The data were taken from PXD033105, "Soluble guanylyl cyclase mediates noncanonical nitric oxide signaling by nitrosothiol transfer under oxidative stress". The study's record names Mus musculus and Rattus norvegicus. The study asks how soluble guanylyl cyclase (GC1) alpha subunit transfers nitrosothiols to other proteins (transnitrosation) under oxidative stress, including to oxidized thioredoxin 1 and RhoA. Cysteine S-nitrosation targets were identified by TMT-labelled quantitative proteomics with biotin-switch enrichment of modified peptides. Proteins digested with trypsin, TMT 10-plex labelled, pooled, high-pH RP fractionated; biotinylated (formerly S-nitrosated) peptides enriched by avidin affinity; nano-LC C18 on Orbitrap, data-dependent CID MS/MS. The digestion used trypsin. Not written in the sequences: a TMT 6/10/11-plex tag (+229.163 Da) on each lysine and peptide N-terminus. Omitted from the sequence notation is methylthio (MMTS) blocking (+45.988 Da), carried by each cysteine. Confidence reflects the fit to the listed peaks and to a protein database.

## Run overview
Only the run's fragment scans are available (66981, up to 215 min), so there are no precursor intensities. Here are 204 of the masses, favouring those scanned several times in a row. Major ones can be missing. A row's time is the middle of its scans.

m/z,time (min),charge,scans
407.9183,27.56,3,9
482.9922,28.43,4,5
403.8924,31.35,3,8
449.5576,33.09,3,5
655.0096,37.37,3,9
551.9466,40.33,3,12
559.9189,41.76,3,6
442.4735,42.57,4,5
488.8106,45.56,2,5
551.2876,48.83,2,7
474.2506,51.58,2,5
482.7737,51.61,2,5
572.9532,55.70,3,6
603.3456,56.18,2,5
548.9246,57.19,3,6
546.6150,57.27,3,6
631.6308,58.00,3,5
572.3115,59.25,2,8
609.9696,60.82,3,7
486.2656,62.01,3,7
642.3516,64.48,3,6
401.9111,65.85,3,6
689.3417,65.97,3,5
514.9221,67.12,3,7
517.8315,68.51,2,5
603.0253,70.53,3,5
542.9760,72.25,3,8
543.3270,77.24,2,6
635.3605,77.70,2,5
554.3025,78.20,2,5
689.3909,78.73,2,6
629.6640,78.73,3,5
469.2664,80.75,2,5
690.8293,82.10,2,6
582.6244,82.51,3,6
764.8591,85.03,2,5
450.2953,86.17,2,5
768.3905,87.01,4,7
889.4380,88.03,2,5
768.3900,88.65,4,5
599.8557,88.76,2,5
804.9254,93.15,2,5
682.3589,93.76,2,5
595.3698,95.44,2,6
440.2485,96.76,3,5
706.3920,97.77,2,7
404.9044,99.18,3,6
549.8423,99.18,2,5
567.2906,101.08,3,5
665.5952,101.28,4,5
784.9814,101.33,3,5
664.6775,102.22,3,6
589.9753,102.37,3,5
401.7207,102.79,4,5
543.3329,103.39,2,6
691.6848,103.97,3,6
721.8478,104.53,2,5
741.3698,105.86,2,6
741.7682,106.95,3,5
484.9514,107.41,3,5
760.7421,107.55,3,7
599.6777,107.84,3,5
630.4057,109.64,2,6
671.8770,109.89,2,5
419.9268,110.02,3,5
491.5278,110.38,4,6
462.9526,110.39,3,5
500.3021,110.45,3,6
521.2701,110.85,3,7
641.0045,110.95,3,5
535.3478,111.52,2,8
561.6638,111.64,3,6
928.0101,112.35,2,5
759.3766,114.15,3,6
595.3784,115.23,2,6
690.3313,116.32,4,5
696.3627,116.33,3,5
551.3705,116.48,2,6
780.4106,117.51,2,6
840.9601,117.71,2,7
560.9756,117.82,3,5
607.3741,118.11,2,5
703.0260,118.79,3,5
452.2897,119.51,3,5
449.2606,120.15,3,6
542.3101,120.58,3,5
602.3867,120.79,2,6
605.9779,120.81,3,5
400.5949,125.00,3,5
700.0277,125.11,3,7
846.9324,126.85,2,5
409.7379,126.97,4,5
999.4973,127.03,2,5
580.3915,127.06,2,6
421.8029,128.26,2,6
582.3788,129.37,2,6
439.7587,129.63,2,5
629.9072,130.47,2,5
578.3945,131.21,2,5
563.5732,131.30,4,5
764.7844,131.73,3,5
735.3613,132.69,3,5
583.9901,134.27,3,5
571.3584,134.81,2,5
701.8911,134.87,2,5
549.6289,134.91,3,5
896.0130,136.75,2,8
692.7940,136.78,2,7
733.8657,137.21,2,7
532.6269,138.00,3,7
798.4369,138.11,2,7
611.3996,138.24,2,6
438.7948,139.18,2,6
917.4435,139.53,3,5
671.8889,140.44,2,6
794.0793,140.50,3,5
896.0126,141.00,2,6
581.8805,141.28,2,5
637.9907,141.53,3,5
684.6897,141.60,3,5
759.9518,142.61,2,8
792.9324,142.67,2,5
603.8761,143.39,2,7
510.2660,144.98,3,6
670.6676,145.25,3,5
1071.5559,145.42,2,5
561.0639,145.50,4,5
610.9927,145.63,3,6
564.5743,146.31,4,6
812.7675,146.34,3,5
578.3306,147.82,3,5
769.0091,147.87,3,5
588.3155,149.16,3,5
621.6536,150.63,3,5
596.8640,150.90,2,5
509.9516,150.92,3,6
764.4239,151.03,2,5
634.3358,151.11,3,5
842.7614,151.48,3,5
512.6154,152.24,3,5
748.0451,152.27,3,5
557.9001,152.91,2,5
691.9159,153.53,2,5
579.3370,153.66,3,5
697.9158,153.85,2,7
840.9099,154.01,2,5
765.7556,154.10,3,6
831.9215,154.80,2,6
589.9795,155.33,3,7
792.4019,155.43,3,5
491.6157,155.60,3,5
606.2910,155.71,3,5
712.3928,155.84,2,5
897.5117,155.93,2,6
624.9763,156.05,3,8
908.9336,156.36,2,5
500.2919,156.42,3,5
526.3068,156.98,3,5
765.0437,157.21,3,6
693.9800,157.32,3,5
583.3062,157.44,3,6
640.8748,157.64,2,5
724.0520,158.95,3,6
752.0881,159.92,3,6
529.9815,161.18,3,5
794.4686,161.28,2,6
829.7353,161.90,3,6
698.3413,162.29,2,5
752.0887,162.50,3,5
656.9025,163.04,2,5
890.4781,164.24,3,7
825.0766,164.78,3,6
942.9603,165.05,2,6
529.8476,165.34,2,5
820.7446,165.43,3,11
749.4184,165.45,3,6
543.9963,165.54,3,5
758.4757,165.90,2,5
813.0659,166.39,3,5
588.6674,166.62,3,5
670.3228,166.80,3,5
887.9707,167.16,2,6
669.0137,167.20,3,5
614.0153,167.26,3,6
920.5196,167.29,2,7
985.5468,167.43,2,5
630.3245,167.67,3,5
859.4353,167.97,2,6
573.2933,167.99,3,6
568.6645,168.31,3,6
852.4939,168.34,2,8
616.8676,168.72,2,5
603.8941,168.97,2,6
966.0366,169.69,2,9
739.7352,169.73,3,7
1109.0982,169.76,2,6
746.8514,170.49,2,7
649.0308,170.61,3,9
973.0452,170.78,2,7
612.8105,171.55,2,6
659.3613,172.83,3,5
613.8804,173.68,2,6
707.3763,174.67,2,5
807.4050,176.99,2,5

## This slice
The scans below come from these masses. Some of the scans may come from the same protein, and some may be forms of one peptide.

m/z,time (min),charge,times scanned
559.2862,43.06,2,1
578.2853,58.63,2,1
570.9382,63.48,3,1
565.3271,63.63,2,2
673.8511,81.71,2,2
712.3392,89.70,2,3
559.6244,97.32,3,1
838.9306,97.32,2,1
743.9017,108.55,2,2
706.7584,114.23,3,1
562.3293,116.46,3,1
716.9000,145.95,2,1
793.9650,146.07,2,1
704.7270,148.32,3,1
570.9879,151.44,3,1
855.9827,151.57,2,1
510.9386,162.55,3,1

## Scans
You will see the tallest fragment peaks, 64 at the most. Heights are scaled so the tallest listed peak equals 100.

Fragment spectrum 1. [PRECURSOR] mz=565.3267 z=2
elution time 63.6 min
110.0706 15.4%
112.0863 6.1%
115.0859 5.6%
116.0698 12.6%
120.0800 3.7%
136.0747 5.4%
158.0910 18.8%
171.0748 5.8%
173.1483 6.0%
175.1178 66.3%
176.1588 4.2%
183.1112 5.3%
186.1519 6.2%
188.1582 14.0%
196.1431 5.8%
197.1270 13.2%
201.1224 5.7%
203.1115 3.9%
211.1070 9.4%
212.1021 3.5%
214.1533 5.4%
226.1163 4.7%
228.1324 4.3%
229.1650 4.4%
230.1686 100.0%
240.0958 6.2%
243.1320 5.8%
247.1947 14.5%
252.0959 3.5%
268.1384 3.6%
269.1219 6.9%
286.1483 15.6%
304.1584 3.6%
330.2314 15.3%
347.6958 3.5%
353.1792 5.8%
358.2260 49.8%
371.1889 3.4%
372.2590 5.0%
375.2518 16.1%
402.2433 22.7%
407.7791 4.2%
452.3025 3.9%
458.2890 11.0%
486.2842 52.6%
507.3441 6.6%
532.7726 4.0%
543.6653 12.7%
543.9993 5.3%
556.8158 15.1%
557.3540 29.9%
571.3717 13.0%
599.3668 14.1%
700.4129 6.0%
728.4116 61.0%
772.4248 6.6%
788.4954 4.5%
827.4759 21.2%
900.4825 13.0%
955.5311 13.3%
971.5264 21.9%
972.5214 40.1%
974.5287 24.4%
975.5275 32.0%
Fragment annotation: 175.1178: y1 +R | 402.2433: y3 +VQ | 772.4248: y6 +QLE | 358.2260: b1 +Q | 486.2842: b2 +Q | 599.3668: b3 +L | 728.4116: b4 +E | 827.4759: b5 +V | 955.5311: b6 +Q | 158.0910: y1-NH3 | 286.1483: y2-NH3 | 330.2314: a1 | 458.2890: a2 | 571.3717: a3 | 700.4129: a4 | 556.8158: precursor-NH3 2+ | 228.1324: VQ internal | 243.1320: LE internal | 353.1792: QLE-H2O internal | 371.1889: QLE internal | 112.0863: imm R-NH3 | 230.1686: intact tag
Candidate: QQLEVQR (0.95)

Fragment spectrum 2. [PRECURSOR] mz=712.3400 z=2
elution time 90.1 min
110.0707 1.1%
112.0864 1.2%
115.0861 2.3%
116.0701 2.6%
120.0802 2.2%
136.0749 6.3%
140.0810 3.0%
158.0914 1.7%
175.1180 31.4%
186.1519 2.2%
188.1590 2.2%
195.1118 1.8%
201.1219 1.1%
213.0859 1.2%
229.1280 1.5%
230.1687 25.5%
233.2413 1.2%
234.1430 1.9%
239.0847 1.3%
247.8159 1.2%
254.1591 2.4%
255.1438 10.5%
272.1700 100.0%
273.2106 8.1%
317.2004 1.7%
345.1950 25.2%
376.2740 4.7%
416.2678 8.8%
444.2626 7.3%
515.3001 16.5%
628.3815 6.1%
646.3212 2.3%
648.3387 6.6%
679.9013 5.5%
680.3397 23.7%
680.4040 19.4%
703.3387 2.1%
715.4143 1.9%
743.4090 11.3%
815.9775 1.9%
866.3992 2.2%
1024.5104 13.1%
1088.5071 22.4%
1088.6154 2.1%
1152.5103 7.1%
Fragment annotation: 175.1180: y1 +R | 272.1700: y2 +P | 345.1950: b1 +D | 444.2626: b2 +V | 515.3001: b3 +A | 628.3815: b4 +I | 743.4090: b5 +D | 1152.5103: b8 +M(ox)M(ox)D | 158.0914: y1-NH3 | 254.1591: y2-H2O | 255.1438: y2-NH3 | 1088.5071: b8-CH4SO | 317.2004: a1 | 416.2678: a2 | 715.4143: a5 | 680.3397: precursor-CH4SO 2+ | 703.3387: precursor-H2O 2+ | 213.0859: DP internal | 112.0864: imm R-NH3 | 230.1687: intact tag
Candidate: DVAIDM(ox)M(ox)DPR (0.99)

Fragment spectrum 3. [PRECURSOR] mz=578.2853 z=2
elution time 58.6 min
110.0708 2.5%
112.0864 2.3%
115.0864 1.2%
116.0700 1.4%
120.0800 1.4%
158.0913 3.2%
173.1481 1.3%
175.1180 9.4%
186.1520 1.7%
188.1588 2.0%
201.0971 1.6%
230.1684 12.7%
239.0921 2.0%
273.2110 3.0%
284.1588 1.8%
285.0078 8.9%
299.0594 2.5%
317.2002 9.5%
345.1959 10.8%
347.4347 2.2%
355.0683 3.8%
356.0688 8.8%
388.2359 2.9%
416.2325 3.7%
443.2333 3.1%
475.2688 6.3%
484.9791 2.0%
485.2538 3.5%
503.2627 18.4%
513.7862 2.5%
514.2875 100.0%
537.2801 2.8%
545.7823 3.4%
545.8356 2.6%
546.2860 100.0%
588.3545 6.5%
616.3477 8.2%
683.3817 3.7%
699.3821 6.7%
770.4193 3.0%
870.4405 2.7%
Fragment annotation: 175.1180: y1 +R | 345.1959: b1 +D | 416.2325: b2 +A | 503.2627: b3 +S | 616.3477: b4 +L | 158.0913: y1-NH3 | 485.2538: b3-H2O | 699.3821: b5-CH4SO | 770.4193: b6-CH4SO | 317.2002: a1 | 388.2359: a2 | 475.2688: a3 | 588.3545: a4 | 546.2860: precursor-CH4SO 2+ | 112.0864: imm R-NH3 | 230.1684: intact tag
Candidate: DASLM(ox)AM(ox)R (0.99)

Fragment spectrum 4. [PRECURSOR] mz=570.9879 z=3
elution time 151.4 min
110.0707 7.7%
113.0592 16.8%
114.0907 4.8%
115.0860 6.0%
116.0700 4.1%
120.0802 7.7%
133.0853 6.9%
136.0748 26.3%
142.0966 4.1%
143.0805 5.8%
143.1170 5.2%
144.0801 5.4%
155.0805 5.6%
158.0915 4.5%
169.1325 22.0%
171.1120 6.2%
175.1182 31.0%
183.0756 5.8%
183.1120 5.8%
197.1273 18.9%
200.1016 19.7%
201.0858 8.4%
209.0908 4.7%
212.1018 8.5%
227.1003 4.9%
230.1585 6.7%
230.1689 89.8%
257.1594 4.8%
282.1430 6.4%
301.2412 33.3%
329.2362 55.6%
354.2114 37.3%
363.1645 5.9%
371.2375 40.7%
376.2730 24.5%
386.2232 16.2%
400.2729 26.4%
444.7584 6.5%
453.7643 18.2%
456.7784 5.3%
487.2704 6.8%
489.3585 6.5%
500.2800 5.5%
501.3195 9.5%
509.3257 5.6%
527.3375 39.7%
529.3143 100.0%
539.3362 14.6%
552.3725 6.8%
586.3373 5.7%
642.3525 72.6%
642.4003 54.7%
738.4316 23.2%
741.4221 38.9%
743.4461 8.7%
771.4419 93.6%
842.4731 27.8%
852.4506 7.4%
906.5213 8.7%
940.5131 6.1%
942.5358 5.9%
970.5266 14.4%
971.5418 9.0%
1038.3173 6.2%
Fragment annotation: 175.1182: y1 +R | 371.2375: y3 +PV | 500.2800: y4 +E | 642.3525: y6 +AA | 741.4221: y7 +V | 940.5131: y9 +AQ | 329.2362: b1 +V | 400.2729: b2 +A | 529.3143: b3 +E | 642.4003: b4 +L | 771.4419: b5 +E | 842.4731: b6 +A | 970.5266: b7 +Q | 158.0915: y1-NH3 | 257.1594: y2-NH3 | 354.2114: y3-NH3 | 852.4506: y8-NH3 | 301.2412: a1 | 501.3195: a3 | 743.4461: a5 | 942.5358: a7 | 115.0860: AA-CO internal | 143.0805: AA internal | 143.1170: VA-CO internal | 169.1325: PV-CO internal | 171.1120: VA internal | 183.0756: AE-H2O internal | 197.1273: PV internal | 200.1016: AQ internal | 201.0858: AE internal | 209.0908: EP-H2O internal | 227.1003: EP internal | 230.1689: intact tag
Candidate: VAELEAQVAAEPVR (0.99)

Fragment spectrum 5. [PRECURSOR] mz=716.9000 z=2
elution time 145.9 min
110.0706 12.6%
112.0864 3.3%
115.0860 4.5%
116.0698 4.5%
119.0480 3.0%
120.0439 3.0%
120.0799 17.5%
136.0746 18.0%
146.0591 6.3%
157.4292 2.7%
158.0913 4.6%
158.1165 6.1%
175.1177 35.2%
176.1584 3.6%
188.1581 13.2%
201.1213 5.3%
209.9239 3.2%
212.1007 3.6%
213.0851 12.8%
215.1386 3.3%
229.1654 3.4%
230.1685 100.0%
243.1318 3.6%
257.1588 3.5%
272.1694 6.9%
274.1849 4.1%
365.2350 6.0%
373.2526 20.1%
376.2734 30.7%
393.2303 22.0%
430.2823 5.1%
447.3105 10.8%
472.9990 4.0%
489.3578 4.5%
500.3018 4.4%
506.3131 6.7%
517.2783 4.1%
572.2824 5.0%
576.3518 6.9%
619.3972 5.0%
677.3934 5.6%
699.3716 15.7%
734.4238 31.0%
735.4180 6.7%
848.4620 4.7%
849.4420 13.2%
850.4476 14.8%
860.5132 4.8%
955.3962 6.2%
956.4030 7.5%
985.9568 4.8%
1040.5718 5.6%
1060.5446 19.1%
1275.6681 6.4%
Fragment annotation: 175.1177: y1 +R | 274.1849: y2 +V | 373.2526: y3 +V | 699.3716: y6 +NPD | 1040.5718: y9 +LLD | 393.2303: b1 +Y | 506.3131: b2 +L | 619.3972: b3 +L | 734.4238: b4 +D | 848.4620: b5 +N | 1060.5446: b7 +PD | 158.0913: y1-NH3 | 257.1588: y2-NH3 | 365.2350: a1 | 112.0864: imm R-NH3 | 136.0746: imm Y | 230.1685: intact tag
Candidate: YLLDNPDVVR (0.99)

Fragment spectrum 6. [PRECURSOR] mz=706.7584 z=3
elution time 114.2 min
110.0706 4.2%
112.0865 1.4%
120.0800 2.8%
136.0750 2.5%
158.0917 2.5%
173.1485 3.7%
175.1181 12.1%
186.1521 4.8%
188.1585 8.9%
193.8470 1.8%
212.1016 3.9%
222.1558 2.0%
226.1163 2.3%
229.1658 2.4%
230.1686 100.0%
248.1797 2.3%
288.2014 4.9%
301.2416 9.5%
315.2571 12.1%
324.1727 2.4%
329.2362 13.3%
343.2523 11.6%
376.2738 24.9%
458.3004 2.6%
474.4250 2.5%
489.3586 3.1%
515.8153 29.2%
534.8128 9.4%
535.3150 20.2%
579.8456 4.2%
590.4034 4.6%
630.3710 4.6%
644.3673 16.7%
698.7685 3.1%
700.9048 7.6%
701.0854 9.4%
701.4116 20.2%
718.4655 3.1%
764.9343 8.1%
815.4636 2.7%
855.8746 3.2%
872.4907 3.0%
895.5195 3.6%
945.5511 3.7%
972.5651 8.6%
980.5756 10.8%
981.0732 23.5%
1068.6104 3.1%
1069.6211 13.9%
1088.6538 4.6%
Fragment annotation: 376.2738: y1 +K | 489.3586: y2 +L | 590.4034: y3 +T | 718.4655: y4 +Q | 1088.6538: y7 +QEI | 895.5195: y11 2+ | 329.2362: b1 +V | 458.3004: b4 2+ +QTK | 515.8153: b5 2+ +D | 579.8456: b6 2+ +Q | 644.3673: b7 2+ +E | 700.9048: b8 2+ +I | 764.9343: b9 2+ +Q | 815.4636: b10 2+ +T | 301.2416: a1 | 701.0854: precursor-NH3 3+ | 230.1686: intact tag
Candidate: VQTKDQEIQTLK (0.99)

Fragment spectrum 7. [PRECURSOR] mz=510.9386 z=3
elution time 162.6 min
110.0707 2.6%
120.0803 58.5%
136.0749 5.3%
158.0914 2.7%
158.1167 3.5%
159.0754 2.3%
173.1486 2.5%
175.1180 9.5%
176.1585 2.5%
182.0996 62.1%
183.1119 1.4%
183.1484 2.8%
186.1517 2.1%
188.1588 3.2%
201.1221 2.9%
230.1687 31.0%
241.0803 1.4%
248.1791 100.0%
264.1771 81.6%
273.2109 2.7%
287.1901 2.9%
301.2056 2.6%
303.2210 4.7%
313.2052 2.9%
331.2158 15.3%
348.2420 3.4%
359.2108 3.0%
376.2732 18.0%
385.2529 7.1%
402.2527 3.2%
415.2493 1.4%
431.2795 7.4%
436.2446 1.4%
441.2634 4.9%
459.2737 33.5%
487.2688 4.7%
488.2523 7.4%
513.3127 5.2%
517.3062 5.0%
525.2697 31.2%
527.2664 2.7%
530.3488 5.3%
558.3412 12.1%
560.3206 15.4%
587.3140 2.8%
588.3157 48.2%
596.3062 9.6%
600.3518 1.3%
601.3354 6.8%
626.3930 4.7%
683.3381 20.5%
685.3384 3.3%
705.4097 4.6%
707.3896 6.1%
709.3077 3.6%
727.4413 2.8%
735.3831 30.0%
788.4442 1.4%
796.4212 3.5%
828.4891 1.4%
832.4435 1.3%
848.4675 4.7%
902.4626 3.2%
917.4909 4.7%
Fragment annotation: 376.2732: y1 +K | 525.2697: y2 +C | 596.3062: y3 +A | 683.3381: y4 +S | 796.4212: y5 +L | 331.2158: b1 +T | 459.2737: b2 +Q | 588.3157: b3 +E | 735.3831: b4 +F | 848.4675: b5 +L | 441.2634: b2-H2O | 917.4909: b6-H2O | 303.2210: a1 | 431.2795: a2 | 560.3206: a3 | 707.3896: a4 | 159.0754: SA internal | 183.1119: LS-H2O internal | 201.1221: LS internal | 120.0803: imm F | 230.1687: intact tag
Candidate: TQEFLSACK (0.99)

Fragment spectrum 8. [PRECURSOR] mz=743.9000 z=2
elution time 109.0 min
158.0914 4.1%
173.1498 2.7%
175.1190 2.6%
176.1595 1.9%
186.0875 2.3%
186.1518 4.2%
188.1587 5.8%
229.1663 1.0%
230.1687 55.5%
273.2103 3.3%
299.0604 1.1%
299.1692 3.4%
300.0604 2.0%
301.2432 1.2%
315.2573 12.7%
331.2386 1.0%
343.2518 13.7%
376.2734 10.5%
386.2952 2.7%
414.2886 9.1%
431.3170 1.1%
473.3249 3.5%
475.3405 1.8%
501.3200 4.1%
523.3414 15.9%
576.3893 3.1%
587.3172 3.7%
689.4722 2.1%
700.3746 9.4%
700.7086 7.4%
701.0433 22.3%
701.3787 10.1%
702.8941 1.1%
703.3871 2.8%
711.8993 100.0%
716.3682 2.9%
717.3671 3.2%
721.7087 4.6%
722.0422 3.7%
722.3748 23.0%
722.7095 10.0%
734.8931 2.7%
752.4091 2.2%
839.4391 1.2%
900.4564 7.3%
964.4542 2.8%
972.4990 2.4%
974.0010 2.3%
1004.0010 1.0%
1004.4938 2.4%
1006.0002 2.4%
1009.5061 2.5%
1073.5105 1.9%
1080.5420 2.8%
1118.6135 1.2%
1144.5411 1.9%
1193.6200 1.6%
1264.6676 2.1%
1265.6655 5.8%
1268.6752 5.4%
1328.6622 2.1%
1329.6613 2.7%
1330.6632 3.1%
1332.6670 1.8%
Fragment annotation: 376.2734: y1 +K | 523.3414: y2 +F | 752.4091: y4 +ND | 839.4391: y5 +S | 1073.5105: y7 +SM(ox) | 1144.5411: y8 +A | 343.2518: b1 +L | 414.2886: b2 +A | 501.3200: b3 +S | 964.4542: b7 | 1009.5061: y7-CH4SO | 1080.5420: y8-CH4SO | 900.4564: b7-CH4SO | 315.2573: a1 | 386.2952: a2 | 473.3249: a3 | 711.8993: precursor-CH4SO 2+ | 734.8931: precursor-H2O 2+ | 230.1687: intact tag
Candidate: LASM(ox)SNDFK (0.99)

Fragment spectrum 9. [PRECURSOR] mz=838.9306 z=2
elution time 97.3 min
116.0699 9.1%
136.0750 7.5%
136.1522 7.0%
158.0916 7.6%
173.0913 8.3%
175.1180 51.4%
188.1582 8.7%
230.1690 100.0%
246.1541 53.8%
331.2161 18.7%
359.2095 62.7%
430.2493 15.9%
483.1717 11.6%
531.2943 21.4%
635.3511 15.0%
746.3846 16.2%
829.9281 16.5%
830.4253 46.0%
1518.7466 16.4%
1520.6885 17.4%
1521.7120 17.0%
Fragment annotation: 175.1180: y1 +R | 246.1541: y2 +A | 359.2095: b1 +E | 430.2493: b2 +A | 531.2943: b3 +T | 746.3846: b5 +SQ | 158.0916: y1-NH3 | 331.2161: a1 | 829.9281: precursor-H2O 2+ | 830.4253: precursor-NH3 2+ | 173.0913: AT internal | 230.1690: intact tag
Candidate: EATSQSVEQLEAR (0.99)

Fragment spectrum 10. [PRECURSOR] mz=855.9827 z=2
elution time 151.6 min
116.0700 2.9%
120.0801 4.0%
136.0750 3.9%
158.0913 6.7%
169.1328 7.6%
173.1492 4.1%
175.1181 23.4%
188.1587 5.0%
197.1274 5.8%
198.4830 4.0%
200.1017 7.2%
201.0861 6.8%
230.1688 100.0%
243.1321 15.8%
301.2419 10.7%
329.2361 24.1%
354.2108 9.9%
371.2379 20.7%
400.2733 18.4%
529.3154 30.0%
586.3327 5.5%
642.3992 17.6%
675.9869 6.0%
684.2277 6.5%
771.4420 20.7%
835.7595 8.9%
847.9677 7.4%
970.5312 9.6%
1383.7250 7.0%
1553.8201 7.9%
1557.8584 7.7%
Same neutral mass as scan 4, in a different charge state and at about the same time. Recurring here: scan 4's b1, b2, b3, b4, b5, b7, y1 and y3.
Fragment annotation: 175.1181: y1 +R | 371.2379: y3 +PV | 329.2361: b1 +V | 400.2733: b2 +A | 529.3154: b3 +E | 642.3992: b4 +L | 771.4420: b5 +E | 970.5312: b7 +AQ | 158.0913: y1-NH3 | 354.2108: y3-NH3 | 301.2419: a1 | 169.1328: PV-CO internal | 197.1274: PV internal | 200.1017: AQ internal | 201.0861: AE internal | 243.1321: EL internal | 230.1688: intact tag
Candidate: VAELEAQVAAEPVR (0.99)

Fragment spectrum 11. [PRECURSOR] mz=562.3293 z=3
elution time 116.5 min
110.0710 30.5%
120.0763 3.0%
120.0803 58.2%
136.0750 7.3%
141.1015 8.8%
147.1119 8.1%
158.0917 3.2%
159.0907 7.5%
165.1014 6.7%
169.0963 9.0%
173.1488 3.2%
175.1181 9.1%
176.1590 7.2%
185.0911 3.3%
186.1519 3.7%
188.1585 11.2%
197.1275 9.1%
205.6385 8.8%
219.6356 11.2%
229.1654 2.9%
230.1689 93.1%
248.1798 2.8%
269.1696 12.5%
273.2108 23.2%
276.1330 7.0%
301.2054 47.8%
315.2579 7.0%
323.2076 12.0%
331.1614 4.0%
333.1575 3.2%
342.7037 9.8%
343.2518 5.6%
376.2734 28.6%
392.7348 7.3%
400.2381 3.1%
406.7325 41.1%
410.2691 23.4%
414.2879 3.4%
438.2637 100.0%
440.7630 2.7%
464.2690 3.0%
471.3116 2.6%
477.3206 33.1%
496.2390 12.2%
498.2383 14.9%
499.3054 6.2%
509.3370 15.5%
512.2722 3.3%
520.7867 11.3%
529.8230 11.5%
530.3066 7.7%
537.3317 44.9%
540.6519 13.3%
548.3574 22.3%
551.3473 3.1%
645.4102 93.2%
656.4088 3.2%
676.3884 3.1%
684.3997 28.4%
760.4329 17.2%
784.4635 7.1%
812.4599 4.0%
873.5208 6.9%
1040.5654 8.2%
Fragment annotation: 376.2734: y1 +K | 477.3206: y2 +T | 548.3574: y3 +A | 645.4102: y4 +P | 323.2076: y4 2+ | 760.4329: y5 +D | 873.5208: y6 +I | 301.2054: b1 +A | 438.2637: b2 +H | 219.6356: b2 2+ | 537.3317: b3 +V | 269.1696: b3 2+ | 684.3997: b4 +F | 342.7037: b4 2+ | 812.4599: b5 +Q | 406.7325: b5 2+ | 1040.5654: b7 +ID | 520.7867: b7 2+ | 512.2722: b7-NH3 2+ | 273.2108: a1 | 410.2691: a2 | 509.3370: a3 | 656.4088: a4 | 784.4635: a5 | 141.1015: PA-CO internal | 169.0963: PA internal | 276.1330: FQ internal | 110.0710: imm H | 120.0803: imm F | 230.1689: intact tag
Candidate: AHVFQIDPATK (0.99)

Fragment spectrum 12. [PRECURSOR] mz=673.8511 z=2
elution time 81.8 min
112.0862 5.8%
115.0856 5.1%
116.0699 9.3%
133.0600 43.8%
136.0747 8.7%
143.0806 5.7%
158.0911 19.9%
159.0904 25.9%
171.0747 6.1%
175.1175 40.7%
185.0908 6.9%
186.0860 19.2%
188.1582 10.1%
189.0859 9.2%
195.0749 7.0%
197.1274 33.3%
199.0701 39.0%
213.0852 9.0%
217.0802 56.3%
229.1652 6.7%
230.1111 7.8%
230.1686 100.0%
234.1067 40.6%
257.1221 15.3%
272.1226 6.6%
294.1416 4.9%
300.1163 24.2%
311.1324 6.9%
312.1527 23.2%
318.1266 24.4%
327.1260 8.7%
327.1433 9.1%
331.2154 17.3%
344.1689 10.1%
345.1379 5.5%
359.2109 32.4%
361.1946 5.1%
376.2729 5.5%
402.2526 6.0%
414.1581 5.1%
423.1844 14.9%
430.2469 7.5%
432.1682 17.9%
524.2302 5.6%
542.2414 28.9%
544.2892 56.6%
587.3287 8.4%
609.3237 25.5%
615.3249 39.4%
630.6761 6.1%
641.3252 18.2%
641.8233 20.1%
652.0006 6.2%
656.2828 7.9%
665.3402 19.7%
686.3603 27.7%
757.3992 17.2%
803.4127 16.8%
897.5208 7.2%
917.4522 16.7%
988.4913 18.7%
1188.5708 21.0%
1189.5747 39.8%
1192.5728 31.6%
Fragment annotation: 175.1175: y1 +R | 361.1946: y2 +W | 803.4127: y7 | 917.4522: y8 +N | 988.4913: y9 +A | 359.2109: b1 +E | 430.2469: b2 +A | 544.2892: b3 +N | 615.3249: b4 +A | 686.3603: b5 +A | 757.3992: b6 +A | 158.0911: y1-NH3 | 344.1689: y2-NH3 | 331.2154: a1 | 402.2526: a2 | 587.3287: a4 | 665.3402: precursor-NH3 2+ | 257.1221: ANA internal | 112.0862: imm R-NH3 | 159.0904: imm W | 230.1686: intact tag
Candidate: EANAAATQWR (0.99)

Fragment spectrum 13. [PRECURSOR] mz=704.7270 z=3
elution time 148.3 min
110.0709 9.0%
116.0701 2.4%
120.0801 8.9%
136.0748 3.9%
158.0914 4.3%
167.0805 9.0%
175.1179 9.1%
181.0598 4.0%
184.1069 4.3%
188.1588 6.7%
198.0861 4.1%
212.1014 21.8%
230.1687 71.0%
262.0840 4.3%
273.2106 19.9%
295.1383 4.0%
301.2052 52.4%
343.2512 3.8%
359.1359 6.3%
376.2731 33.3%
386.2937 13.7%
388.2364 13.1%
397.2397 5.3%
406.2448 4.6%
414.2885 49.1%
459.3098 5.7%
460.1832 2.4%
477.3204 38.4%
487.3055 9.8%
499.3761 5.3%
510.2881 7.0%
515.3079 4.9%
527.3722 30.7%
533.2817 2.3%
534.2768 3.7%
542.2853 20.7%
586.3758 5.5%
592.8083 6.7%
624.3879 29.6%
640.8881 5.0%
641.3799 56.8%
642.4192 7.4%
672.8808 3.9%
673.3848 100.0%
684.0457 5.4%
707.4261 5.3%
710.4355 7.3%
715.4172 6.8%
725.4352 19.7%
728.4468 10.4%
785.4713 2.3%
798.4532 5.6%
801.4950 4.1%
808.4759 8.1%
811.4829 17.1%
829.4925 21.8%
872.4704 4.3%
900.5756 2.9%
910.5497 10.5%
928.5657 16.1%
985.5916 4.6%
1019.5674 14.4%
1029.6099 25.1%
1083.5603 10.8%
Fragment annotation: 376.2731: y1 +K | 477.3204: y2 +T | 624.3879: y3 +F | 725.4352: y4 +T | 872.4704: y5 +M(ox) | 1083.5603: y7 +PN | 542.2853: y7 2+ | 592.8083: y8 2+ +T | 301.2052: b1 +A | 414.2885: b2 +I | 527.3722: b3 +I | 728.4468: b5 +NS | 829.4925: b6 +T | 928.5657: b7 +V | 1029.6099: b8 +T | 459.3098: y2-H2O | 707.4261: y4-H2O | 808.4759: y5-CH4SO | 1019.5674: y7-CH4SO | 510.2881: y7-CH4SO 2+ | 533.2817: y7-H2O 2+ | 710.4355: b5-H2O | 811.4829: b6-H2O | 910.5497: b7-H2O | 273.2106: a1 | 386.2937: a2 | 499.3761: a3 | 801.4950: a6 | 184.1069: PN-CO internal | 212.1014: PN internal | 262.0840: NM(ox) internal | 359.1359: PNM(ox) internal | 460.1832: TPNM(ox) internal | 120.0801: imm F | 230.1687: intact tag
Candidate: AIINSTVTPNM(ox)TFTK (0.99)

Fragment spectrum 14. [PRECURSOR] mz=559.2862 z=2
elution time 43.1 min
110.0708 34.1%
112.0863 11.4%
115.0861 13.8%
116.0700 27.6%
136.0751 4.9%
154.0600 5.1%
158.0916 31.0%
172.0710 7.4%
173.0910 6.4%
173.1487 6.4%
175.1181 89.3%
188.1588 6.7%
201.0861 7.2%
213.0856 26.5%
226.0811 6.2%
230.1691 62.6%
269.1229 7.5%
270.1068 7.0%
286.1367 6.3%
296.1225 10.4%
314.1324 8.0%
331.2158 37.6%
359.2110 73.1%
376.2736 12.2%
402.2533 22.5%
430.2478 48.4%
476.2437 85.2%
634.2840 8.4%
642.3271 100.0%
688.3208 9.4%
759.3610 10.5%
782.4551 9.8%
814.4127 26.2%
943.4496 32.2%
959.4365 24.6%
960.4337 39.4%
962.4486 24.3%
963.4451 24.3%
Fragment annotation: 175.1181: y1 +R | 476.2437: y4 +TAE | 688.3208: y6 +PD | 759.3610: y7 +A | 359.2110: b1 +E | 430.2478: b2 +A | 642.3271: b4 +PD | 814.4127: b6 +TA | 943.4496: b7 +E | 158.0916: y1-NH3 | 331.2158: a1 | 402.2533: a2 | 173.0910: TA internal | 201.0861: AE internal | 213.0856: PD internal | 296.1225: PDT-H2O internal | 314.1324: PDT internal | 112.0863: imm R-NH3 | 230.1691: intact tag
Candidate: EAPDTAER (0.95)

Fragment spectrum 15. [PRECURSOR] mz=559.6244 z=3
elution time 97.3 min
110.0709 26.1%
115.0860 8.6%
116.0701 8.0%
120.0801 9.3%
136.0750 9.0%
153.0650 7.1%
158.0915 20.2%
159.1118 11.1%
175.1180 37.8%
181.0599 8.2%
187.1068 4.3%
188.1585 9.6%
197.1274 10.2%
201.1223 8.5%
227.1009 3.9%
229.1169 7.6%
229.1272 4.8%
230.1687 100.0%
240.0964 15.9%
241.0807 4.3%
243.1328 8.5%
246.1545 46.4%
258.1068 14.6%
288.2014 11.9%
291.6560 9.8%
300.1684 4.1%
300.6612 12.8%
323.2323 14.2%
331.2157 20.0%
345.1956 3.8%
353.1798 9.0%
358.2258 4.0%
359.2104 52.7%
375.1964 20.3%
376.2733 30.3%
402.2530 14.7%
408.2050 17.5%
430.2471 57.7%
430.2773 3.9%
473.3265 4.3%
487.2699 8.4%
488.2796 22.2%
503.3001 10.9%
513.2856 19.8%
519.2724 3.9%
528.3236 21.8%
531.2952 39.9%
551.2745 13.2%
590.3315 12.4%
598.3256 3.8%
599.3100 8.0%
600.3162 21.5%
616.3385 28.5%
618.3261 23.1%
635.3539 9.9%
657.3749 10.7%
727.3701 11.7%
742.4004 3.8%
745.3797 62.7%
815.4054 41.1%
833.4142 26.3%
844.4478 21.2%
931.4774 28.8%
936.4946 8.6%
Same neutral mass as scan 9, in a different charge state and at about the same time. Recurring here: that scan's b1, b2, b3, y1 and y2.
Fragment annotation: 175.1180: y1 +R | 246.1545: y2 +A | 375.1964: y3 +E | 488.2796: y4 +L | 616.3385: y5 +Q | 745.3797: y6 +E | 844.4478: y7 +V | 931.4774: y8 +S | 359.2104: b1 +E | 430.2471: b2 +A | 531.2952: b3 +T | 618.3261: b4 +S | 833.4142: b6 +QS | 158.0915: y1-NH3 | 229.1272: y2-NH3 | 598.3256: y5-H2O | 599.3100: y5-NH3 | 727.3701: y6-H2O | 513.2856: b3-H2O | 600.3162: b4-H2O | 815.4054: b6-H2O | 331.2157: a1 | 402.2530: a2 | 503.3001: a3 | 590.3315: a4 | 159.1118: SV-CO internal | 187.1068: SV internal | 201.1223: VE-CO internal | 229.1169: VE internal | 240.0964: EQ-H2O internal | 243.1328: LE internal | 258.1068: EQ internal | 230.1687: intact tag
Candidate: EATSQSVEQLEAR (0.99)

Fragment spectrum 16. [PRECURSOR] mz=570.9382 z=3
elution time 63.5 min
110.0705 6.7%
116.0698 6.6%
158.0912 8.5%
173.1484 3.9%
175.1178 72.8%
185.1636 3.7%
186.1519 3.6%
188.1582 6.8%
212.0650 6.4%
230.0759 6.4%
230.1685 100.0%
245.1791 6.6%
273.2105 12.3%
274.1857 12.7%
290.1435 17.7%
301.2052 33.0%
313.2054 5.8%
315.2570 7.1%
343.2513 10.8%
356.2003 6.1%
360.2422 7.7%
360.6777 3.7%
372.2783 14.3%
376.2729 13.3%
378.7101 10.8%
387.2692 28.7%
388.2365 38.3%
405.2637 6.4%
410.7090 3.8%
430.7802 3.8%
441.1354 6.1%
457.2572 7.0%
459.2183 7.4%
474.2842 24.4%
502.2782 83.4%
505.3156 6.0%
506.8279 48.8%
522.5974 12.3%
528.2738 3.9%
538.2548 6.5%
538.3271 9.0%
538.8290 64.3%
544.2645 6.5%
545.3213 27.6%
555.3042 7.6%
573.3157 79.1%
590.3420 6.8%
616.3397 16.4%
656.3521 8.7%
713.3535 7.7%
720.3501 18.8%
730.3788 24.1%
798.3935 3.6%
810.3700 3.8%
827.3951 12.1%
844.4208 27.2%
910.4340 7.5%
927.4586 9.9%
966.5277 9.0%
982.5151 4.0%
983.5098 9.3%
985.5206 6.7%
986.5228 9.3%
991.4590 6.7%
Fragment annotation: 175.1178: y1 +R | 274.1857: y2 +V | 387.2692: y3 +L | 616.3397: y5 +ND | 730.3788: y6 +N | 844.4208: y7 +N | 991.4590: y8 +M(ox) | 301.2052: b1 +A | 388.2365: b2 +S | 502.2782: b3 +N | 573.3157: b4 +A | 720.3501: b5 +M(ox) | 158.0912: y1-NH3 | 713.3535: y6-NH3 | 827.3951: y7-NH3 | 927.4586: y8-CH4SO | 555.3042: b4-H2O | 656.3521: b5-CH4SO | 273.2105: a1 | 360.2422: a2 | 474.2842: a3 | 545.3213: a4 | 230.0759: ND internal | 230.1685: intact tag
Candidate: ASNAM(ox)M(ox)NNNDLVR (0.99)

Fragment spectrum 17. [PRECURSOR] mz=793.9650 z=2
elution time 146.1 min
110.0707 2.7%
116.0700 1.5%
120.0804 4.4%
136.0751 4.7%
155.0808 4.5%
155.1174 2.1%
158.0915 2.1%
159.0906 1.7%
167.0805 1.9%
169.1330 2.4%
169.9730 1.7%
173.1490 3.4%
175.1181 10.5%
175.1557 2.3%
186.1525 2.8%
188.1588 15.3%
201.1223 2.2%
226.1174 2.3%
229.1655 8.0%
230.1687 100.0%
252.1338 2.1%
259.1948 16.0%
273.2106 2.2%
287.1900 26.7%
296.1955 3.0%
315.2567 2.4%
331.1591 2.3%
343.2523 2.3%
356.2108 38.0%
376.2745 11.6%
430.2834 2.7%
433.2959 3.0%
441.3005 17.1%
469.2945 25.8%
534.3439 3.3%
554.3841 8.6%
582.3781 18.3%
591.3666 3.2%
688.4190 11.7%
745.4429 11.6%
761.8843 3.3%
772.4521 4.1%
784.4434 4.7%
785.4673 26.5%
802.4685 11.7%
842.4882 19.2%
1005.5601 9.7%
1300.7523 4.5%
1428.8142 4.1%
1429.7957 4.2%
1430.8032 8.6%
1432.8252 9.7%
Fragment annotation: 376.2745: y1 +K | 433.2959: y2 +G | 534.3439: y3 +T | 591.3666: y4 +G | 688.4190: y5 +P | 785.4673: y6 +P | 842.4882: y7 +G | 1300.7523: y11 | 287.1900: b1 +G | 745.4429: b5 | 802.4685: b6 +G | 582.3781: b4-CH4SO | 784.4434: b6-H2O | 259.1948: a1 | 252.1338: GPP internal | 230.1687: intact tag
Candidate: GVLM(ox)VGPPGTGK (0.99)

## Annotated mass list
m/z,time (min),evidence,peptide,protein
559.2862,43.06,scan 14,EAPDTAER,Homer3
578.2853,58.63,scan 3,DASLM(ox)AM(ox)R,Katnal1 (or a close relative)
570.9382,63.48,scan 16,ASNAM(ox)M(ox)NNNDLVR,Tmod1
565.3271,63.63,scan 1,QQLEVQR,Homer3
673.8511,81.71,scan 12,EANAAATQWR,Homer3
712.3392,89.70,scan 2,DVAIDM(ox)M(ox)DPR,Stx5
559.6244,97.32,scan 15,EATSQSVEQLEAR,Homer3
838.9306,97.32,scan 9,EATSQSVEQLEAR,Homer3
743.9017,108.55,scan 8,LASM(ox)SNDFK,Stx5
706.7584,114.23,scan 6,VQTKDQEIQTLK,Homer3
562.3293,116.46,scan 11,AHVFQIDPATK,Homer3
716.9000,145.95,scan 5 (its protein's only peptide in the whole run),YLLDNPDVVR,Etfbkmt (rests on one peptide)
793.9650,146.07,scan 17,GVLM(ox)VGPPGTGK,Katnal1 (or a close relative)
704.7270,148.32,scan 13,AIINSTVTPNM(ox)TFTK,Homer3
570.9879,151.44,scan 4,VAELEAQVAAEPVR,Homer3
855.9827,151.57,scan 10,VAELEAQVAAEPVR,Homer3
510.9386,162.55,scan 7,TQEFLSACK,Stx5

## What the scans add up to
- Scans 1, 4, 6, 9, 10, 11, 12, 13, 14 and 15: 8 peptides of Homer protein homolog 3 (Homer3, Q9Z2X5, Rattus norvegicus). These scans cover residues 14-24, 58-72, 204-220, 230-243, 248-272 and 280-287 of its 358 residues.
- Scans 2, 7 and 8: 3 peptides of Syntaxin-5 (Stx5, Q08851, Rattus norvegicus). These scans cover residues 61-69, 183-191 and 242-251 of its 355 residues.
- Scans 3 and 17: 2 peptides of Katanin p60 ATPase-containing subunit A-like 1 (Katnal1, Q5XIK7, Rattus norvegicus). These scans cover residues 241-252 and 424-431 of its 488 residues. Each could also come from a close relative.